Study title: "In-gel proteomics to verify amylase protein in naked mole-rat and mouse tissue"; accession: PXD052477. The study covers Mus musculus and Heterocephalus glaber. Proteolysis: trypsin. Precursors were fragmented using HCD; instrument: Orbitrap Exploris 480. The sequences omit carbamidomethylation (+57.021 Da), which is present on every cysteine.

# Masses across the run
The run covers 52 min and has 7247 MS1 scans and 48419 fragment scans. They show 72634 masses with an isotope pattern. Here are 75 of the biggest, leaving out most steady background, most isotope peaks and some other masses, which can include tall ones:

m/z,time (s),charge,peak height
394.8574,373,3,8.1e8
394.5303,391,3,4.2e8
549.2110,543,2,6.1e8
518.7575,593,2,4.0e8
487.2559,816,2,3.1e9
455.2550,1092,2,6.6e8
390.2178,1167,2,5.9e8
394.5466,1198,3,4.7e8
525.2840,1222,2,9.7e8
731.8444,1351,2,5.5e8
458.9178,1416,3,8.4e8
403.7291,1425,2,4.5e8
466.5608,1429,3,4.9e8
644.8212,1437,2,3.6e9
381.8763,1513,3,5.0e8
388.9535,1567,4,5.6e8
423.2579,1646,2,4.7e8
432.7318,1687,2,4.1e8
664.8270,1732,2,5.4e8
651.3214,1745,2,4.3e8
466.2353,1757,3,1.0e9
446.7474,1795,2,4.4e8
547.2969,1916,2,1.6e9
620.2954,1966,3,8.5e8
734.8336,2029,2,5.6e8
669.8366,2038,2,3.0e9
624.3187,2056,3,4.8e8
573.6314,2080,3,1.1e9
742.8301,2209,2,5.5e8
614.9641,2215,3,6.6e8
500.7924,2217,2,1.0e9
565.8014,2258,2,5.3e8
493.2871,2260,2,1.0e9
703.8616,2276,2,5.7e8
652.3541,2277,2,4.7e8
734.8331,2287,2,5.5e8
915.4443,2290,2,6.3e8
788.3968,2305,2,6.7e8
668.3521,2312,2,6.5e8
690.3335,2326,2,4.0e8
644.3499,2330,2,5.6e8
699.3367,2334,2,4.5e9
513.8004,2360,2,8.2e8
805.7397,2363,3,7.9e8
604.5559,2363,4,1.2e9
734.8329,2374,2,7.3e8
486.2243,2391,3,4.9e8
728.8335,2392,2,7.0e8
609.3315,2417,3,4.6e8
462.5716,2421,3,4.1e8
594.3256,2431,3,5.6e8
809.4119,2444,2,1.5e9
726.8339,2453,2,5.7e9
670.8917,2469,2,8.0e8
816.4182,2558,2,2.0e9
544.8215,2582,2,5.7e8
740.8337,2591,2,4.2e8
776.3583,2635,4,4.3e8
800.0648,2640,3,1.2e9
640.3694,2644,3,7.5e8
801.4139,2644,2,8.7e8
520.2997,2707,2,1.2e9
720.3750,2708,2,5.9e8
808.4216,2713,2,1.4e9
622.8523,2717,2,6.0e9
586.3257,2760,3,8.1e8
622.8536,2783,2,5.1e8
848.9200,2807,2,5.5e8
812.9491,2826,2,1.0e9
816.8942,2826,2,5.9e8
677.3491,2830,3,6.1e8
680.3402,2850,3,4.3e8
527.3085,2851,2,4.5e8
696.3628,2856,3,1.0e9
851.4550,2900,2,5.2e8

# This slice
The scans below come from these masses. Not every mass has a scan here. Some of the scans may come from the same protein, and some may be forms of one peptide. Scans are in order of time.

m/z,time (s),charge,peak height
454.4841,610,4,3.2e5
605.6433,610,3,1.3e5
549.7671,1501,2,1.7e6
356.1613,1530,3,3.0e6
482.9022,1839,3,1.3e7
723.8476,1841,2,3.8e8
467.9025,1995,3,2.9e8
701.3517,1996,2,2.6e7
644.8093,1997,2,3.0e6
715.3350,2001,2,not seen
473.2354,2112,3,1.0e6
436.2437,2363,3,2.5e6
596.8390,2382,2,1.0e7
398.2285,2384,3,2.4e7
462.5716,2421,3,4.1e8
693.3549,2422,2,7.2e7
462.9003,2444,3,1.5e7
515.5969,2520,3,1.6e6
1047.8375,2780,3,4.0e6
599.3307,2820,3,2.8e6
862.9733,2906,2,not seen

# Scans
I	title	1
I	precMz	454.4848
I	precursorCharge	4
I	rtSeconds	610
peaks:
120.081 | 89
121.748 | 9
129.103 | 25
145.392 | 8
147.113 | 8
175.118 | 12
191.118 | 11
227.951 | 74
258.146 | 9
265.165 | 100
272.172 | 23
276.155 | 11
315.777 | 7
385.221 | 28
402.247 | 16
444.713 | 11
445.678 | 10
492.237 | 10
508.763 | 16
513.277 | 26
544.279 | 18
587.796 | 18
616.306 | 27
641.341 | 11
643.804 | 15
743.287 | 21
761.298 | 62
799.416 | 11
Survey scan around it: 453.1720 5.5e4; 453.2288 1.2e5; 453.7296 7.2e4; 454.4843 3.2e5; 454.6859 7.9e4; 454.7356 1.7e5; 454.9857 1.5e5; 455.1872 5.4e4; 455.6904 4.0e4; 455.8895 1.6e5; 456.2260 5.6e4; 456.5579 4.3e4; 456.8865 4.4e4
Top candidate: RLDQAGSAKEDDTRPR - confident, 99%
From: WASP family, member 3 (Wasf3, A0A571BF78, Mus musculus)
Fragment ions: y1 at 175.118, internal-KE at 258.146, y4++ at 265.165, y2 at 272.172, b3 at 385.221, y7++ at 444.713, y8++ at 508.763, b4 at 513.277, y9++ at 544.279, y10++ at 587.796, y11++ at 616.306, b6 at 641.341, b12++ at 643.804, b8 at 799.416

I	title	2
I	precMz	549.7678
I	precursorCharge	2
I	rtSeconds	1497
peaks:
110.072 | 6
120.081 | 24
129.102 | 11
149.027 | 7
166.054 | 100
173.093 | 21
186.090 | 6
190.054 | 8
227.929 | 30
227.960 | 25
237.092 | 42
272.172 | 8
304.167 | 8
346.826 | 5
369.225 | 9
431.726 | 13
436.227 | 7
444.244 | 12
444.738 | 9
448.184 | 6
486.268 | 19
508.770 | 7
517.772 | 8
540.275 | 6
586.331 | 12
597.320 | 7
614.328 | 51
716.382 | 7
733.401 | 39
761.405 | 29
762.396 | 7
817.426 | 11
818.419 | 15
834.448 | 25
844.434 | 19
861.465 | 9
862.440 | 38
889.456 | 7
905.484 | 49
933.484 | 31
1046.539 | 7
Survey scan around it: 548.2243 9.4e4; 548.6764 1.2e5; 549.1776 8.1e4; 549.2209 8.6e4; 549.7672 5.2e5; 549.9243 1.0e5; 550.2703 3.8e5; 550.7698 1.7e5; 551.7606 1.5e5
Top candidate: RISEQFTAM(+15.99) - confident, 99%
From: Tubulin beta-2A chain (Tubb2a, Q7TMM9, Mus musculus) (or a close relative)
Fragment ions: imm(F) at 120.081, y1 at 166.054, y2-CH4SO at 173.093, y2 at 237.092, b7++ at 431.726, b4 at 486.268, prec-CH4SO++ at 517.772, a5 at 586.331, b5 at 614.328, a6 at 733.401, b6 at 761.405, a7 at 834.448, b7-H2O at 844.434, b7 at 862.440, a8 at 905.484, b8 at 933.484

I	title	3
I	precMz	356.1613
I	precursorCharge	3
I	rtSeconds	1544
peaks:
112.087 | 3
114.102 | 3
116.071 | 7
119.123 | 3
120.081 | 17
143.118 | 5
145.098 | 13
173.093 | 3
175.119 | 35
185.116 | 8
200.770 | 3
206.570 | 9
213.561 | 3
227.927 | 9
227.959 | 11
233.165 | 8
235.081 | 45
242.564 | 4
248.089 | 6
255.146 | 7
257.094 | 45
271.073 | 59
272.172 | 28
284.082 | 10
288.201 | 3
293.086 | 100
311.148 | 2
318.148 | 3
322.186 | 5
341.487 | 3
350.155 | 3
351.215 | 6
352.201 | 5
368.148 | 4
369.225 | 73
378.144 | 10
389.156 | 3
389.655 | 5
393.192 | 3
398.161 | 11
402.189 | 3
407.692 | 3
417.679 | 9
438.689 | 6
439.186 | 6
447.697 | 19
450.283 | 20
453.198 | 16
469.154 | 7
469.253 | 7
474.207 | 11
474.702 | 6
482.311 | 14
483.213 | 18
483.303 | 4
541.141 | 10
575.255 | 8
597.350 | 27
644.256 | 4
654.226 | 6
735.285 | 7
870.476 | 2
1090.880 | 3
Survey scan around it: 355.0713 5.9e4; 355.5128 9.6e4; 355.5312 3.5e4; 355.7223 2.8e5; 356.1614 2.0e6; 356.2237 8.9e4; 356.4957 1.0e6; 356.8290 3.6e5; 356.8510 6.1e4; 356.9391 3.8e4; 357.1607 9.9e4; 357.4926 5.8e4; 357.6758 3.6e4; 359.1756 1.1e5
Top candidate: TAVCDIPPR plus a calcium ion in place of two protons (+37.947 Da), site not determined - fairly confident, 90%
From: Tubulin beta-2A chain (Tubb2a, Q7TMM9, Mus musculus) (or a close relative)
Fragment ions: imm(R-NH3) at 112.087, a2 at 145.098, b2 at 173.093, y1 at 175.119, y3++ at 185.116, y2-NH3 at 255.146, y2 at 272.172, y5++ at 318.148, prec-H2O+++ at 350.155, y3-H2O at 351.215, y3-NH3 at 352.201, y3 at 369.225, y6-H2O++ at 389.156, y6++ at 398.161, y7-H2O++ at 438.689, y7-NH3++ at 439.186, y7++ at 447.697, y8-H2O++ at 474.207, y8-NH3++ at 474.702, y4 at 482.311, y8++ at 483.213

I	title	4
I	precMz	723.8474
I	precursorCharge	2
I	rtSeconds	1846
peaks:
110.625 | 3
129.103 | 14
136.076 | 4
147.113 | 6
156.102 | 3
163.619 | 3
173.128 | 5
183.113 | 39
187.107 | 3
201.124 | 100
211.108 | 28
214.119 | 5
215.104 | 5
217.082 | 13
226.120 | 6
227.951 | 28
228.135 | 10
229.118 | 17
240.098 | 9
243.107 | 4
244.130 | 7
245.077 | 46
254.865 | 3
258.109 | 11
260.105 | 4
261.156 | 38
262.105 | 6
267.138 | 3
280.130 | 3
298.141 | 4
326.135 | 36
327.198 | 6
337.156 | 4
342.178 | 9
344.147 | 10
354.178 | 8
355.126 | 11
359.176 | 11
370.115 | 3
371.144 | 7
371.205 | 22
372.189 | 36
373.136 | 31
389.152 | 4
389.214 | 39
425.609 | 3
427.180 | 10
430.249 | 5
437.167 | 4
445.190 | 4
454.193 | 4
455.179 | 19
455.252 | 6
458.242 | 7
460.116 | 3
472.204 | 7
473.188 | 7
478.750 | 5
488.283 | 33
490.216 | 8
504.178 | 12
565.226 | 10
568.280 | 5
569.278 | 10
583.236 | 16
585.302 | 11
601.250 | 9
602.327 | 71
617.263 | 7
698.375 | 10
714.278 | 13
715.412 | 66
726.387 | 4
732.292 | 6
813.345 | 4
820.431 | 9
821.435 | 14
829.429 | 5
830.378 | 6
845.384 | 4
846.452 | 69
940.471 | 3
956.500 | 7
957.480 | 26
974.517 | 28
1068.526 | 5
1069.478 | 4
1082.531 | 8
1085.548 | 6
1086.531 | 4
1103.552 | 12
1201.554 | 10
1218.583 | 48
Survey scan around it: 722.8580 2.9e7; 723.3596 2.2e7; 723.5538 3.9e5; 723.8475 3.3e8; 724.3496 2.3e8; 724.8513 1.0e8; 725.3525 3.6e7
Top candidate: EVDEQMLNVQNK - confident, 99%
From: Tubulin beta-2A chain (Tubb2a, Q7TMM9, Mus musculus) (or a close relative)
Fragment ions: y1-H2O at 129.103, y1 at 147.113, internal-VD-CO at 187.107, a2 at 201.124, b2-H2O at 211.108, internal-NV at 214.119, internal-VD at 215.104, internal-DE-CO at 217.082, internal-LN at 228.135, b2 at 229.118, internal-EQ-H2O at 240.098, internal-QN at 243.107, y2-NH3 at 244.130, internal-DE at 245.077, internal-EQ at 258.109, internal-QM at 260.105, y2 at 261.156, b3-H2O at 326.135, internal-NVQ at 342.178, b3 at 344.147, internal-DEQ-H2O at 355.126, internal-MLN at 359.176, y3-H2O at 371.205, y3-NH3 at 372.189, internal-DEQ at 373.136, internal-EQM at 389.152, y3 at 389.214, b4-H2O at 455.179, internal-MLNV at 458.242, internal-VDEQ at 472.204, b4 at 473.188, y4 at 488.283, internal-DEQM at 504.178, b5-H2O at 583.236, y5-NH3 at 585.302, b5 at 601.250, y5 at 602.327, b6-H2O at 714.278, y6 at 715.412, b6 at 732.292, y7-NH3 at 829.429, y7 at 846.452, y8-NH3 at 957.480, y8 at 974.517, y9-H2O at 1085.548, y9-NH3 at 1086.531, y9 at 1103.552, y10-NH3 at 1201.554, y10 at 1218.583

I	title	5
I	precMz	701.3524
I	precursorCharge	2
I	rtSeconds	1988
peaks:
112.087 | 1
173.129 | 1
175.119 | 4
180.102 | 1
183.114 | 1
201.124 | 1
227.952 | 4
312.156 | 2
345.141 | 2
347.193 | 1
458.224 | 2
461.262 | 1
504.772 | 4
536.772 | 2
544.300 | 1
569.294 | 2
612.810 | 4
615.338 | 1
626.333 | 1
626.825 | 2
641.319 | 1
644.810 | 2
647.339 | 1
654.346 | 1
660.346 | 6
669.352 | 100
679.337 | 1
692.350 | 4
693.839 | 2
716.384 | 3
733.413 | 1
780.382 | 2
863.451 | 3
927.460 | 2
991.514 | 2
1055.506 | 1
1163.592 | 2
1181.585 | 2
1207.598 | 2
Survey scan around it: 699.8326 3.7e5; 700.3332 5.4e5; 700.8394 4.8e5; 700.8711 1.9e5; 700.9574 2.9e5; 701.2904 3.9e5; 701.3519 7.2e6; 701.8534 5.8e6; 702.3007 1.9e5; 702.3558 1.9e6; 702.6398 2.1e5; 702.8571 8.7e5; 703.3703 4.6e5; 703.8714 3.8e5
Top candidate: ISEQFTAM(+15.99)FRR - fairly confident, 90%
From: Tubulin beta-2A chain (Tubb2a, Q7TMM9, Mus musculus) (or a close relative)
Fragment ions: imm(R-NH3) at 112.087, a2 at 173.129, y1 at 175.119, b2-H2O at 183.114, b2 at 201.124, b3-H2O at 312.156, b4 at 458.224, y3-NH3 at 461.262, y8-CH4SO++ at 504.772, y8++ at 536.772, y10-CH4SO++ at 612.810, y10++ at 644.810, prec-CH4SO++ at 669.352, y5-NH3 at 679.337, prec-H2O++ at 692.350, y6-CH4SO at 733.413, y6-NH3 at 780.382, y7-NH3 at 927.460, y8-NH3 at 1055.506, b10-CH4SO at 1163.592

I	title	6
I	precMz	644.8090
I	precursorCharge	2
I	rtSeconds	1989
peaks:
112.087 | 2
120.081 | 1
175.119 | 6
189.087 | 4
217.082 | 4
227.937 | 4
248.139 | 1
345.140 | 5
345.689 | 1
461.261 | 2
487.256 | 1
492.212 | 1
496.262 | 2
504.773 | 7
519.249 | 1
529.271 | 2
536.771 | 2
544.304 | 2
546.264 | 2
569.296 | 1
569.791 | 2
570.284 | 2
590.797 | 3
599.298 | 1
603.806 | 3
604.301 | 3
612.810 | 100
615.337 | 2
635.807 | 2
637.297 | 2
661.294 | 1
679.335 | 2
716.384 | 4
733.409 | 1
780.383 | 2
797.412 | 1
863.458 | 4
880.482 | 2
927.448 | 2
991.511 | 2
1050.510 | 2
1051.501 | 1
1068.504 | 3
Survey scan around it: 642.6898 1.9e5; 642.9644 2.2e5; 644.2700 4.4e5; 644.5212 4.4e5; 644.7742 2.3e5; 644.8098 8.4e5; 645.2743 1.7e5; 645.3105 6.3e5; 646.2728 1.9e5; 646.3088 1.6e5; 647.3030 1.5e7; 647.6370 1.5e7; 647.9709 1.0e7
Against scan 5, the neutral mass is about 113.09 Da lighter. The two peak together, so the shorter may have broken off the longer in the ion source. Shared peaks include scan 5's y1 and y8++. Shifted by that mass: that scan's b4 to 345.140 (b3 here).
Top candidate: SEQFTAM(+15.99)FRR - leaning, 75%
From: Tubulin beta-2A chain (Tubb2a, Q7TMM9, Mus musculus) (or a close relative), if the peptide is right
Fragment ions: imm(R-NH3) at 112.087, imm(F) at 120.081, y1 at 175.119, a2 at 189.087, b2 at 217.082, b3 at 345.140, y3-NH3 at 461.261, b4 at 492.212, y8-CH4SO++ at 504.773, y8++ at 536.771, prec-CH4SO++ at 612.810, prec-H2O++ at 635.807, y5-NH3 at 679.335, y6-CH4SO at 733.409, y6-NH3 at 780.383, y6 at 797.412, y7-CH4SO at 880.482, y7-NH3 at 927.448

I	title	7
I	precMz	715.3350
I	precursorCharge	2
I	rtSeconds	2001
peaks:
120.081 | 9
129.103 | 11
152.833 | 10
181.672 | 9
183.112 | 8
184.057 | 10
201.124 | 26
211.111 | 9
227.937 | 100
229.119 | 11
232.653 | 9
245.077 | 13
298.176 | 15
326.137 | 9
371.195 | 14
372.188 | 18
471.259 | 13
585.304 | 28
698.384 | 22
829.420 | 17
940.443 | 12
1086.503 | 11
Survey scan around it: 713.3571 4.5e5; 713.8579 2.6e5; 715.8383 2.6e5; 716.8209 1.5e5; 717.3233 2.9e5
Relative to scan 4, this peptide measures about 17.02 Da lighter. Recurring here: scan 4's b2. Moved by the same mass: scan 4's y3 to 372.188, y4 to 471.259, y5 to 585.304, y6 to 698.384, y7 to 829.420.
Top candidate: EVDEQMLNVQN(-17.03)K - tentative, 55% or EVDEQMLNVQ(-17.03)NK - doubtful, 20%
The site of the modification is ambiguous.
From: Tubulin beta-2A chain (Tubb2a, Q7TMM9, Mus musculus) (or a close relative), if the peptide is right
Fragment ions under the best match: y1-H2O at 129.103, a2 at 201.124, b2-H2O at 211.111, b2 at 229.119, internal-DE at 245.077, b3-H2O at 326.137, y3 at 372.188, y4 at 471.259, y5 at 585.304, y6 at 698.384, y7 at 829.420, y8-NH3 at 940.443, y9 at 1086.503

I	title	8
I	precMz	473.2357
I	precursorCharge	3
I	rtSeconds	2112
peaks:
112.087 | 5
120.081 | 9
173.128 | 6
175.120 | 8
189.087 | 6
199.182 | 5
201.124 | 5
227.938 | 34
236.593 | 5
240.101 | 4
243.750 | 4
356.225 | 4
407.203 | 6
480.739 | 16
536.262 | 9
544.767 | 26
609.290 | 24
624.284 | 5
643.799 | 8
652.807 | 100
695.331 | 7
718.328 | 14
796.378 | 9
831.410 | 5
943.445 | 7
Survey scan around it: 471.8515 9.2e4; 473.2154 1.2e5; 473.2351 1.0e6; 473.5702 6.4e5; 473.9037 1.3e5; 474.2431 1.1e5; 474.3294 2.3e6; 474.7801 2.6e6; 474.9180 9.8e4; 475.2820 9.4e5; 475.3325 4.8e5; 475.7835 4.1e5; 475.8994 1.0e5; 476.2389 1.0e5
Against scan 5, this peptide measures about 16.00 Da heavier. Shared peaks include that scan's b2 and y1. Shifted by that mass, divided by the ion's charge: scan 5's y8++ to 544.767, y10++ to 652.807.
Top candidate: ISEQFTAM(+31.99)FRR - leaning, 80%
From: Tubulin beta-2A chain (Tubb2a, Q7TMM9, Mus musculus) (or a close relative), if the peptide is right
Fragment ions: imm(R-NH3) at 112.087, imm(F) at 120.081, a2 at 173.128, y1 at 175.120, b2 at 201.124, y6++ at 407.203, y7++ at 480.739, y8-NH3++ at 536.262, y8++ at 544.767, y9++ at 609.290, y4-NH3 at 624.284, y10-H2O++ at 643.799, y10++ at 652.807, y5-NH3 at 695.331, y6-NH3 at 796.378, y7-NH3 at 943.445

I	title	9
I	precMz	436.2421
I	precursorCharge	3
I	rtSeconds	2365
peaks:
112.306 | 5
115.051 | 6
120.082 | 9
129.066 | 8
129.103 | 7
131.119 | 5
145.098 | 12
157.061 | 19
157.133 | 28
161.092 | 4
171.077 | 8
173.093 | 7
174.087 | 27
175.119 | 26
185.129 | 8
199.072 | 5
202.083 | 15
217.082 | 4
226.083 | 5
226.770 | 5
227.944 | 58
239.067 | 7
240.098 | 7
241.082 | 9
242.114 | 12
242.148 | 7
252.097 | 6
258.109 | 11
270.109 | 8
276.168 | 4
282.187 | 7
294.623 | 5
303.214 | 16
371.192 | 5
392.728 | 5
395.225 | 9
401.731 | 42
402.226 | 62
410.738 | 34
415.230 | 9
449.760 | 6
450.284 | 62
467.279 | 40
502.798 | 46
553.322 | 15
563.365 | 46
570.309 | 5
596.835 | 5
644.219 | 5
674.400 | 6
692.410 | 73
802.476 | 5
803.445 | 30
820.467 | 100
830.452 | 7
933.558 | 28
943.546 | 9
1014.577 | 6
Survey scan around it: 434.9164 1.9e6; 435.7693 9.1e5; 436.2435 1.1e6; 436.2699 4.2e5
Top candidate: NSTAIQELFKR - confident, 99%
From: Tubulin beta-2A chain (Tubb2a, Q7TMM9, Mus musculus) (or a close relative)
Fragment ions: imm(F) at 120.082, internal-TA-CO at 145.098, internal-AI-CO at 157.133, internal-TA at 173.093, a2 at 174.087, y1 at 175.119, internal-AI at 185.129, b2 at 202.083, internal-QE-H2O at 240.098, internal-IQ at 242.148, internal-QE at 258.109, internal-FK at 276.168, y4++ at 282.187, y2 at 303.214, internal-IQE at 371.192, y6-H2O++ at 401.731, y6-NH3++ at 402.226, y6++ at 410.738, y3 at 450.284, y7++ at 467.279, y8++ at 502.798, y9++ at 553.322, y4 at 563.365, y10++ at 596.835, y5-H2O at 674.400, y5 at 692.410, y6-NH3 at 803.445, y6 at 820.467, y7 at 933.558

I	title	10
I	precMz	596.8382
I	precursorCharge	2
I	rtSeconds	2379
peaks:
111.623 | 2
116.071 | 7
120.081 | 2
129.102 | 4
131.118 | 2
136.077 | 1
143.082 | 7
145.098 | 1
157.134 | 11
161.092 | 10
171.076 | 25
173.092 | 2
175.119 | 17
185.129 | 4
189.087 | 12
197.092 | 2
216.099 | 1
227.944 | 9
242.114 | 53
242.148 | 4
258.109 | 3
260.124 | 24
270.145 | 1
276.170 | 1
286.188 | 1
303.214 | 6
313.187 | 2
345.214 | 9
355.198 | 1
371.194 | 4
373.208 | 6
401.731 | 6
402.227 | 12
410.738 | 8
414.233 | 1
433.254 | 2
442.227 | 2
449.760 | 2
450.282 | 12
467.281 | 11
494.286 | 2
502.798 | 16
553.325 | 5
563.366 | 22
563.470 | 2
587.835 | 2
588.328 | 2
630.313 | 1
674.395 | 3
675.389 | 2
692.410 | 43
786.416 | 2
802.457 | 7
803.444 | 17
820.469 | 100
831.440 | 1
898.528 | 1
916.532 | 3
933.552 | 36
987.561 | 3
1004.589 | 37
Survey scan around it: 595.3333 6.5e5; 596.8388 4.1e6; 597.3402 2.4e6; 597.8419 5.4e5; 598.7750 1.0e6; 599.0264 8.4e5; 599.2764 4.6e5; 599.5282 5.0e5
Relative to scan 9, this peptide measures about 114.04 Da lighter. The peaks in common include that scan's y4, y5, y6, y6++, y7, y7++, y8++ and y9++.
Top candidate: STAIQELFKR - confident, 99%
From: Tubulin beta-2A chain (Tubb2a, Q7TMM9, Mus musculus) (or a close relative)
Fragment ions: imm(F) at 120.081, internal-TA-CO at 145.098, internal-AI-CO at 157.134, a2 at 161.092, b2-H2O at 171.076, internal-TA at 173.092, y1 at 175.119, internal-AI at 185.129, b2 at 189.087, b3-H2O at 242.114, internal-IQ at 242.148, internal-QE at 258.109, b3 at 260.124, internal-FK at 276.170, y2-NH3 at 286.188, y2 at 303.214, internal-AIQ at 313.187, a4 at 345.214, b4-H2O at 355.198, internal-IQE at 371.194, b4 at 373.208, y6-H2O++ at 401.731, y6-NH3++ at 402.227, y6++ at 410.738, internal-TAIQ at 414.233, y3-NH3 at 433.254, internal-AIQE at 442.227, y3 at 450.282, y7++ at 467.281, y8-NH3++ at 494.286, y8++ at 502.798, y9++ at 553.325, y4 at 563.366, prec-H2O++ at 587.835, prec-NH3++ at 588.328, b6 at 630.313, y5-H2O at 674.395, y5-NH3 at 675.389, y5 at 692.410, y6-H2O at 802.457, y6-NH3 at 803.444, y6 at 820.469, y7-NH3 at 916.532, y7 at 933.552, y8-NH3 at 987.561, y8 at 1004.589

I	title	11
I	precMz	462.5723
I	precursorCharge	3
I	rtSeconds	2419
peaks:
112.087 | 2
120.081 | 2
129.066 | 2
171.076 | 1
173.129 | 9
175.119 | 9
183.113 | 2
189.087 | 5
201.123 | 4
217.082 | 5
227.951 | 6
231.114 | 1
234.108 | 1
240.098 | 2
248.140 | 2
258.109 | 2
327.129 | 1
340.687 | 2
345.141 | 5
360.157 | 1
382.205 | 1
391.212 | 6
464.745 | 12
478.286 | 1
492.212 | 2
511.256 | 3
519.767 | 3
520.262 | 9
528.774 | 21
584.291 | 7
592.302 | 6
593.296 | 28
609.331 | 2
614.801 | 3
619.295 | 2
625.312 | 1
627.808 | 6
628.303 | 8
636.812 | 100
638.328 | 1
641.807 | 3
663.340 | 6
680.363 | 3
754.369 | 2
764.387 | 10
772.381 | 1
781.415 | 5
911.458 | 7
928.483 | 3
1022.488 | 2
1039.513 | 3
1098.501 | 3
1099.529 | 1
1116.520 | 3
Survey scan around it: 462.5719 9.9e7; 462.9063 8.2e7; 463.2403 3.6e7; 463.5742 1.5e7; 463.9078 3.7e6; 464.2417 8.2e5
Against scan 5, the neutral mass is about 16.00 Da lighter. The peaks in common include scan 5's b2 and y1. Moved by the same mass, divided by the ion's charge: scan 5's y8++ to 528.774, y10++ to 636.812.
Top candidate: ISEQFTAMFRR - confident, 99%
From: Tubulin beta-2A chain (Tubb2a, Q7TMM9, Mus musculus) (or a close relative)
Fragment ions: imm(R-NH3) at 112.087, imm(F) at 120.081, a2 at 173.129, y1 at 175.119, b2-H2O at 183.113, internal-SE-CO at 189.087, b2 at 201.123, internal-SE at 217.082, internal-EQ-H2O at 240.098, internal-EQ at 258.109, internal-SEQ-H2O at 327.129, y5++ at 340.687, internal-SEQ at 345.141, y6-H2O++ at 382.205, y6++ at 391.212, y7++ at 464.745, y3 at 478.286, internal-SEQF at 492.212, y8-H2O++ at 519.767, y8-NH3++ at 520.262, y8++ at 528.774, y9-H2O++ at 584.291, y4-NH3 at 592.302, y9++ at 593.296, y4 at 609.331, y10-H2O++ at 627.808, y10-NH3++ at 628.303, y10++ at 636.812, y5-NH3 at 663.340, y5 at 680.363, y6-NH3 at 764.387, y6 at 781.415, y7-NH3 at 911.458, y7 at 928.483, y8-NH3 at 1039.513

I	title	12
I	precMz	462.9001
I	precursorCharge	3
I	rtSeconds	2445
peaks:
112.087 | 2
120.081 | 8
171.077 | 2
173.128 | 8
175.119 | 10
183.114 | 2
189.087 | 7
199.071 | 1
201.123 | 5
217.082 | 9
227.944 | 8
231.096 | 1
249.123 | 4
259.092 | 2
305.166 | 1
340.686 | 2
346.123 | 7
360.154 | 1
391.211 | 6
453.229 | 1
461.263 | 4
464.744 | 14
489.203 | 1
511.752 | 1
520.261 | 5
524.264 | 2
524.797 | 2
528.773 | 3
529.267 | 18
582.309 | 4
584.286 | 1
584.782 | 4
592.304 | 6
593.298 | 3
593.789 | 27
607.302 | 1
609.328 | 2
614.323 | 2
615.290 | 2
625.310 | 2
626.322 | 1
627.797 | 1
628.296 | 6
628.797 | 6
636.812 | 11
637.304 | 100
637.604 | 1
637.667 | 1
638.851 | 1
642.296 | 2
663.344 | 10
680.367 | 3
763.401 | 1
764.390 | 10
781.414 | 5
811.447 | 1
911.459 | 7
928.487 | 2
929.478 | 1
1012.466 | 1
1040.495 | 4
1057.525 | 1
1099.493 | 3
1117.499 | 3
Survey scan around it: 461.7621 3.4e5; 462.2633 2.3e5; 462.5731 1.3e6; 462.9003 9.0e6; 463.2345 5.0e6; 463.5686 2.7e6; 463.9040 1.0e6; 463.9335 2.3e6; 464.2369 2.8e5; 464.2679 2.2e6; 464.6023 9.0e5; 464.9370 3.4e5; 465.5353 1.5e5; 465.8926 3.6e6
Compared with scan 11, the neutral mass is about 0.98 Da heavier. Shared peaks include scan 11's y1, y4, y5, y5++, y6, y6++, y7 and y7++. Moved by the same mass, divided by the ion's charge: that scan's y8++ to 529.267, y9++ to 593.789, y10++ to 637.304.
Top candidate: ISEQ(+0.98)FTAMFRR - confident, 99%
From: Tubulin beta-2A chain (Tubb2a, Q7TMM9, Mus musculus) (or a close relative)
Fragment ions: imm(R-NH3) at 112.087, imm(F) at 120.081, a2 at 173.128, y1 at 175.119, b2-H2O at 183.114, internal-SE-CO at 189.087, internal-SE-H2O at 199.071, b2 at 201.123, internal-SE at 217.082, internal-EQ(+0.98)-CO at 231.096, internal-FT at 249.123, internal-EQ(+0.98) at 259.092, y4++ at 305.166, y5++ at 340.686, internal-SEQ(+0.98) at 346.123, y6++ at 391.211, y3-NH3 at 461.263, y7++ at 464.744, y8-H2O++ at 520.261, y8++ at 529.267, y9-H2O++ at 584.782, y4-NH3 at 592.304, y9++ at 593.789, y4 at 609.328, y10-H2O++ at 628.296, y10-NH3++ at 628.797, y10++ at 637.304, y5-NH3 at 663.344, y5 at 680.367, y6-H2O at 763.401, y6-NH3 at 764.390, y6 at 781.414, y7-NH3 at 911.459, y7 at 928.487, y8-NH3 at 1040.495, y8 at 1057.525

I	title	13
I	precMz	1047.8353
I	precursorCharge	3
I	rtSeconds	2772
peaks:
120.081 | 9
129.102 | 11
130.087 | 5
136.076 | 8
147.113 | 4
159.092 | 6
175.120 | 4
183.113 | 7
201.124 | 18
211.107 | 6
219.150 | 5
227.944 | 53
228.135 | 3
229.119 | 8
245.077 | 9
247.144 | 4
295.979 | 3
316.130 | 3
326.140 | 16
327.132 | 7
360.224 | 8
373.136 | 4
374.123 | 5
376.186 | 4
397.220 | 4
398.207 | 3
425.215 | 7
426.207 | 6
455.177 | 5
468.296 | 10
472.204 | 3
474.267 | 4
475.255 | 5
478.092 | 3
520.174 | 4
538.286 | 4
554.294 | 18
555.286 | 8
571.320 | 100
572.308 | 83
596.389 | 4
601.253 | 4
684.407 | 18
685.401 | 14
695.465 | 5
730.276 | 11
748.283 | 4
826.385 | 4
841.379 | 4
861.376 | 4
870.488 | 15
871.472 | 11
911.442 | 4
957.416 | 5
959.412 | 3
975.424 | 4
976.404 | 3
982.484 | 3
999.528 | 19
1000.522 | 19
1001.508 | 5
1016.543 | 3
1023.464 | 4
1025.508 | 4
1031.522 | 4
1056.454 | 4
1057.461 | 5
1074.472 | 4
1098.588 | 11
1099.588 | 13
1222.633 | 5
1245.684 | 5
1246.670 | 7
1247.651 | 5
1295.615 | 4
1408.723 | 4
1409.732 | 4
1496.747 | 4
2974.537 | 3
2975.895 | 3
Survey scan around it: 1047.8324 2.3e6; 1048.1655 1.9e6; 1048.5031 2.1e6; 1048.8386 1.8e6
Compared with scan 4, the neutral mass is about 1694.80 Da heavier. The peaks in common include that scan's b2, b5 and y1.
Top candidate: EVDEQM(+15.99)LNVQNKNSSYFVEWIPN(+0.98)NVK - fairly confident, 85% or EVDEQM(+15.99)LNVQNKNSSYFVEWIPNN(+0.98)VK - doubtful, 10%
The site of the modification is ambiguous.
From: Tubulin beta-2A chain (Tubb2a, Q7TMM9, Mus musculus) (or a close relative)
Fragment ions under the best match: imm(F) at 120.081, y1-H2O at 129.102, y1-NH3 at 130.087, imm(Y) at 136.076, y1 at 147.113, imm(W) at 159.092, a2 at 201.124, b2-H2O at 211.107, internal-FV-CO at 219.150, internal-LN at 228.135, b2 at 229.119, internal-DE at 245.077, internal-FV at 247.144, internal-EW at 316.130, b3-H2O at 326.140, internal-PN(+0.98)N at 327.132, y3 at 360.224, internal-DEQ at 373.136, b4-H2O at 455.177, internal-VDEQ at 472.204, y4 at 475.255, internal-DEQM(+15.99) at 520.174, y5-NH3 at 555.286, y5 at 572.308, b5 at 601.253, y6 at 685.401, b6-H2O at 730.276, b6 at 748.283, b7 at 861.376, y7 at 871.472, b8-H2O at 957.416, b8 at 975.424, y8-H2O at 982.484, y8 at 1000.522, y17-H2O++ at 1025.508, b9-H2O at 1056.454, b9-NH3 at 1057.461, b9 at 1074.472, y9 at 1099.588, y10 at 1246.670, y11 at 1409.732, y12 at 1496.747

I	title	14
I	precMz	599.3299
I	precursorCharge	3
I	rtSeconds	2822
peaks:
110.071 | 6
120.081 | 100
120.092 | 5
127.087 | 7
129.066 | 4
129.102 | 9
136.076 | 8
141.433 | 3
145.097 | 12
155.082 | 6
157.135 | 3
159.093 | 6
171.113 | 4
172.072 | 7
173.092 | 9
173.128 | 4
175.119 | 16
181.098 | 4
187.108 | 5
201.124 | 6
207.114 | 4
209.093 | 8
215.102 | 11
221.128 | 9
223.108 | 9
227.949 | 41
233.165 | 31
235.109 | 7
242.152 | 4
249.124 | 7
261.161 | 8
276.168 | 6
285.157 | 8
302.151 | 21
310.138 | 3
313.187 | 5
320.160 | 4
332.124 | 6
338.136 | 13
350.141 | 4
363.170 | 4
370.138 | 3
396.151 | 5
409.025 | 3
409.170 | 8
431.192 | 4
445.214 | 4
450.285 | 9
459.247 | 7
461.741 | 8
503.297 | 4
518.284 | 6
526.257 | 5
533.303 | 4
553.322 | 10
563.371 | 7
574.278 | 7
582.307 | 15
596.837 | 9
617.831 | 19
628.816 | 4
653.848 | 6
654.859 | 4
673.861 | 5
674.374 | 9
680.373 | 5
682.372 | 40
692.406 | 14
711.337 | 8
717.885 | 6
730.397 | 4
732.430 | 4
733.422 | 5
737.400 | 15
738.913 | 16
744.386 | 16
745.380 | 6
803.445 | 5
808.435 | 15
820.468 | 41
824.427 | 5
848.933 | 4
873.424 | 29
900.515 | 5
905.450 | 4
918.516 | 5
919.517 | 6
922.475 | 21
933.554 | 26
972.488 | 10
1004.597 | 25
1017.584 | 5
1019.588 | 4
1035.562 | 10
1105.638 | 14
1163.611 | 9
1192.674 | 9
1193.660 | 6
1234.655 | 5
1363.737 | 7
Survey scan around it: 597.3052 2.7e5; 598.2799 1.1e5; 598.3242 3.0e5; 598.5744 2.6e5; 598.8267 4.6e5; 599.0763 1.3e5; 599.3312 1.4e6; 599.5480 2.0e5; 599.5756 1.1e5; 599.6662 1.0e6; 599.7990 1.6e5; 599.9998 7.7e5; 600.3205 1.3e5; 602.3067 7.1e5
Against scan 9, this peptide measures about 489.26 Da heavier. Shared peaks include that scan's y1, y3, y4, y5, y6, y7, y9++ and y10++.
Top candidate: ATFIGNSTAIQELFKR - confident, 99%
From: Tubulin beta-2A chain (Tubb2a, Q7TMM9, Mus musculus) (or a close relative)
Fragment ions: imm(F) at 120.081, a2 at 145.097, b2-H2O at 155.082, internal-IG at 171.113, internal-GN at 172.072, b2 at 173.092, y1 at 175.119, internal-TF-CO at 221.128, internal-FI-CO at 233.165, internal-IQ at 242.152, internal-TF at 249.124, internal-FI at 261.161, internal-IGN at 285.157, b3-H2O at 302.151, internal-AIQ at 313.187, b3 at 320.160, y3 at 450.285, y9++ at 553.322, y4 at 563.371, y10++ at 596.837, y12-NH3++ at 673.861, y12++ at 682.372, y5 at 692.406, y13-NH3++ at 730.397, y13++ at 738.913, y6-NH3 at 803.445, y6 at 820.468, y7 at 933.554, y8 at 1004.597, y9 at 1105.638, y10 at 1192.674, y12 at 1363.737

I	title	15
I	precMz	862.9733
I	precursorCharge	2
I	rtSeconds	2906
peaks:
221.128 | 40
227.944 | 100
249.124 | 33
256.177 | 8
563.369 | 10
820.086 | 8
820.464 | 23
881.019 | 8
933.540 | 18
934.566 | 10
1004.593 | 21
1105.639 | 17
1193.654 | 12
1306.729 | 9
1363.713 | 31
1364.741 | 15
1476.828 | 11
Compared with scan 14, this peptide measures about 71.04 Da lighter. The peaks in common include scan 14's y4, y6, y7, y8, y9 and y12. Moved by the same mass: that scan's b3 to 249.124 (b2 here).
Top candidate: TFIGNSTAIQELFKR - confident, 99%
From: Tubulin beta-2A chain (Tubb2a, Q7TMM9, Mus musculus) (or a close relative)
Fragment ions: a2 at 221.128, b2 at 249.124, y4 at 563.369, y6 at 820.464, y7 at 933.540, y8 at 1004.593, y9 at 1105.639, y11 at 1306.729, y12 at 1363.713, y13 at 1476.828

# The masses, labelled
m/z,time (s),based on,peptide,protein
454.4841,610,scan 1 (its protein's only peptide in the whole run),RLDQAGSAKEDDTRPR,Wasf3 (rests on one peptide)
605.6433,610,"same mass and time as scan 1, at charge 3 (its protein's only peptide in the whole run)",RLDQAGSAKEDDTRPR,Wasf3 (rests on one peptide)
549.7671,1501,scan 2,RISEQFTAM(+15.99),Tubb2a (or a close relative)
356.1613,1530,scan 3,TAVCDIPPR with a calcium ion in place of two protons (+37.947 Da); the site is not settled,Tubb2a (or a close relative)
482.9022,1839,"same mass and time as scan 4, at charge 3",EVDEQMLNVQNK,Tubb2a (or a close relative)
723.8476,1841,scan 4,EVDEQMLNVQNK,Tubb2a (or a close relative)
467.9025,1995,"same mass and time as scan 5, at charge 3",ISEQFTAM(+15.99)FRR,Tubb2a (or a close relative)
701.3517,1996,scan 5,ISEQFTAM(+15.99)FRR,Tubb2a (or a close relative)
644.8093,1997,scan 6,SEQFTAM(+15.99)FRR (uncertain),"Tubb2a (or a close relative), if the peptide is right"
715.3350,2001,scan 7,EVDEQMLNVQN(-17.03)K (uncertain),"Tubb2a (or a close relative), if the peptide is right"
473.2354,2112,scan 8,ISEQFTAM(+31.99)FRR (uncertain),"Tubb2a (or a close relative), if the peptide is right"
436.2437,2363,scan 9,NSTAIQELFKR,Tubb2a (or a close relative)
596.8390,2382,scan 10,STAIQELFKR,Tubb2a (or a close relative)
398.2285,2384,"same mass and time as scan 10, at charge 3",STAIQELFKR,Tubb2a (or a close relative)
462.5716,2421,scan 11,ISEQFTAMFRR,Tubb2a (or a close relative)
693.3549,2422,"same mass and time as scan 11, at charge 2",ISEQFTAMFRR,Tubb2a (or a close relative)
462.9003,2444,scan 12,ISEQ(+0.98)FTAMFRR,Tubb2a (or a close relative)
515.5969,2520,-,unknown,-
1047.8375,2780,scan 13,EVDEQM(+15.99)LNVQNKNSSYFVEWIPN(+0.98)NVK (site uncertain),Tubb2a (or a close relative)
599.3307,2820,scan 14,ATFIGNSTAIQELFKR,Tubb2a (or a close relative)
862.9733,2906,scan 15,TFIGNSTAIQELFKR,Tubb2a (or a close relative)

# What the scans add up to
- Scans 2, 3, 4, 5, 9, 10, 11, 12, 13, 14 and 15: 9 peptides of Tubulin beta-2A chain (Tubb2a, Q7TMM9, Mus musculus). These scans cover residues 325-359 and 365-391 of its 445 residues. Each could also come from a close relative. Scans 6, 7 and 8 may belong here too.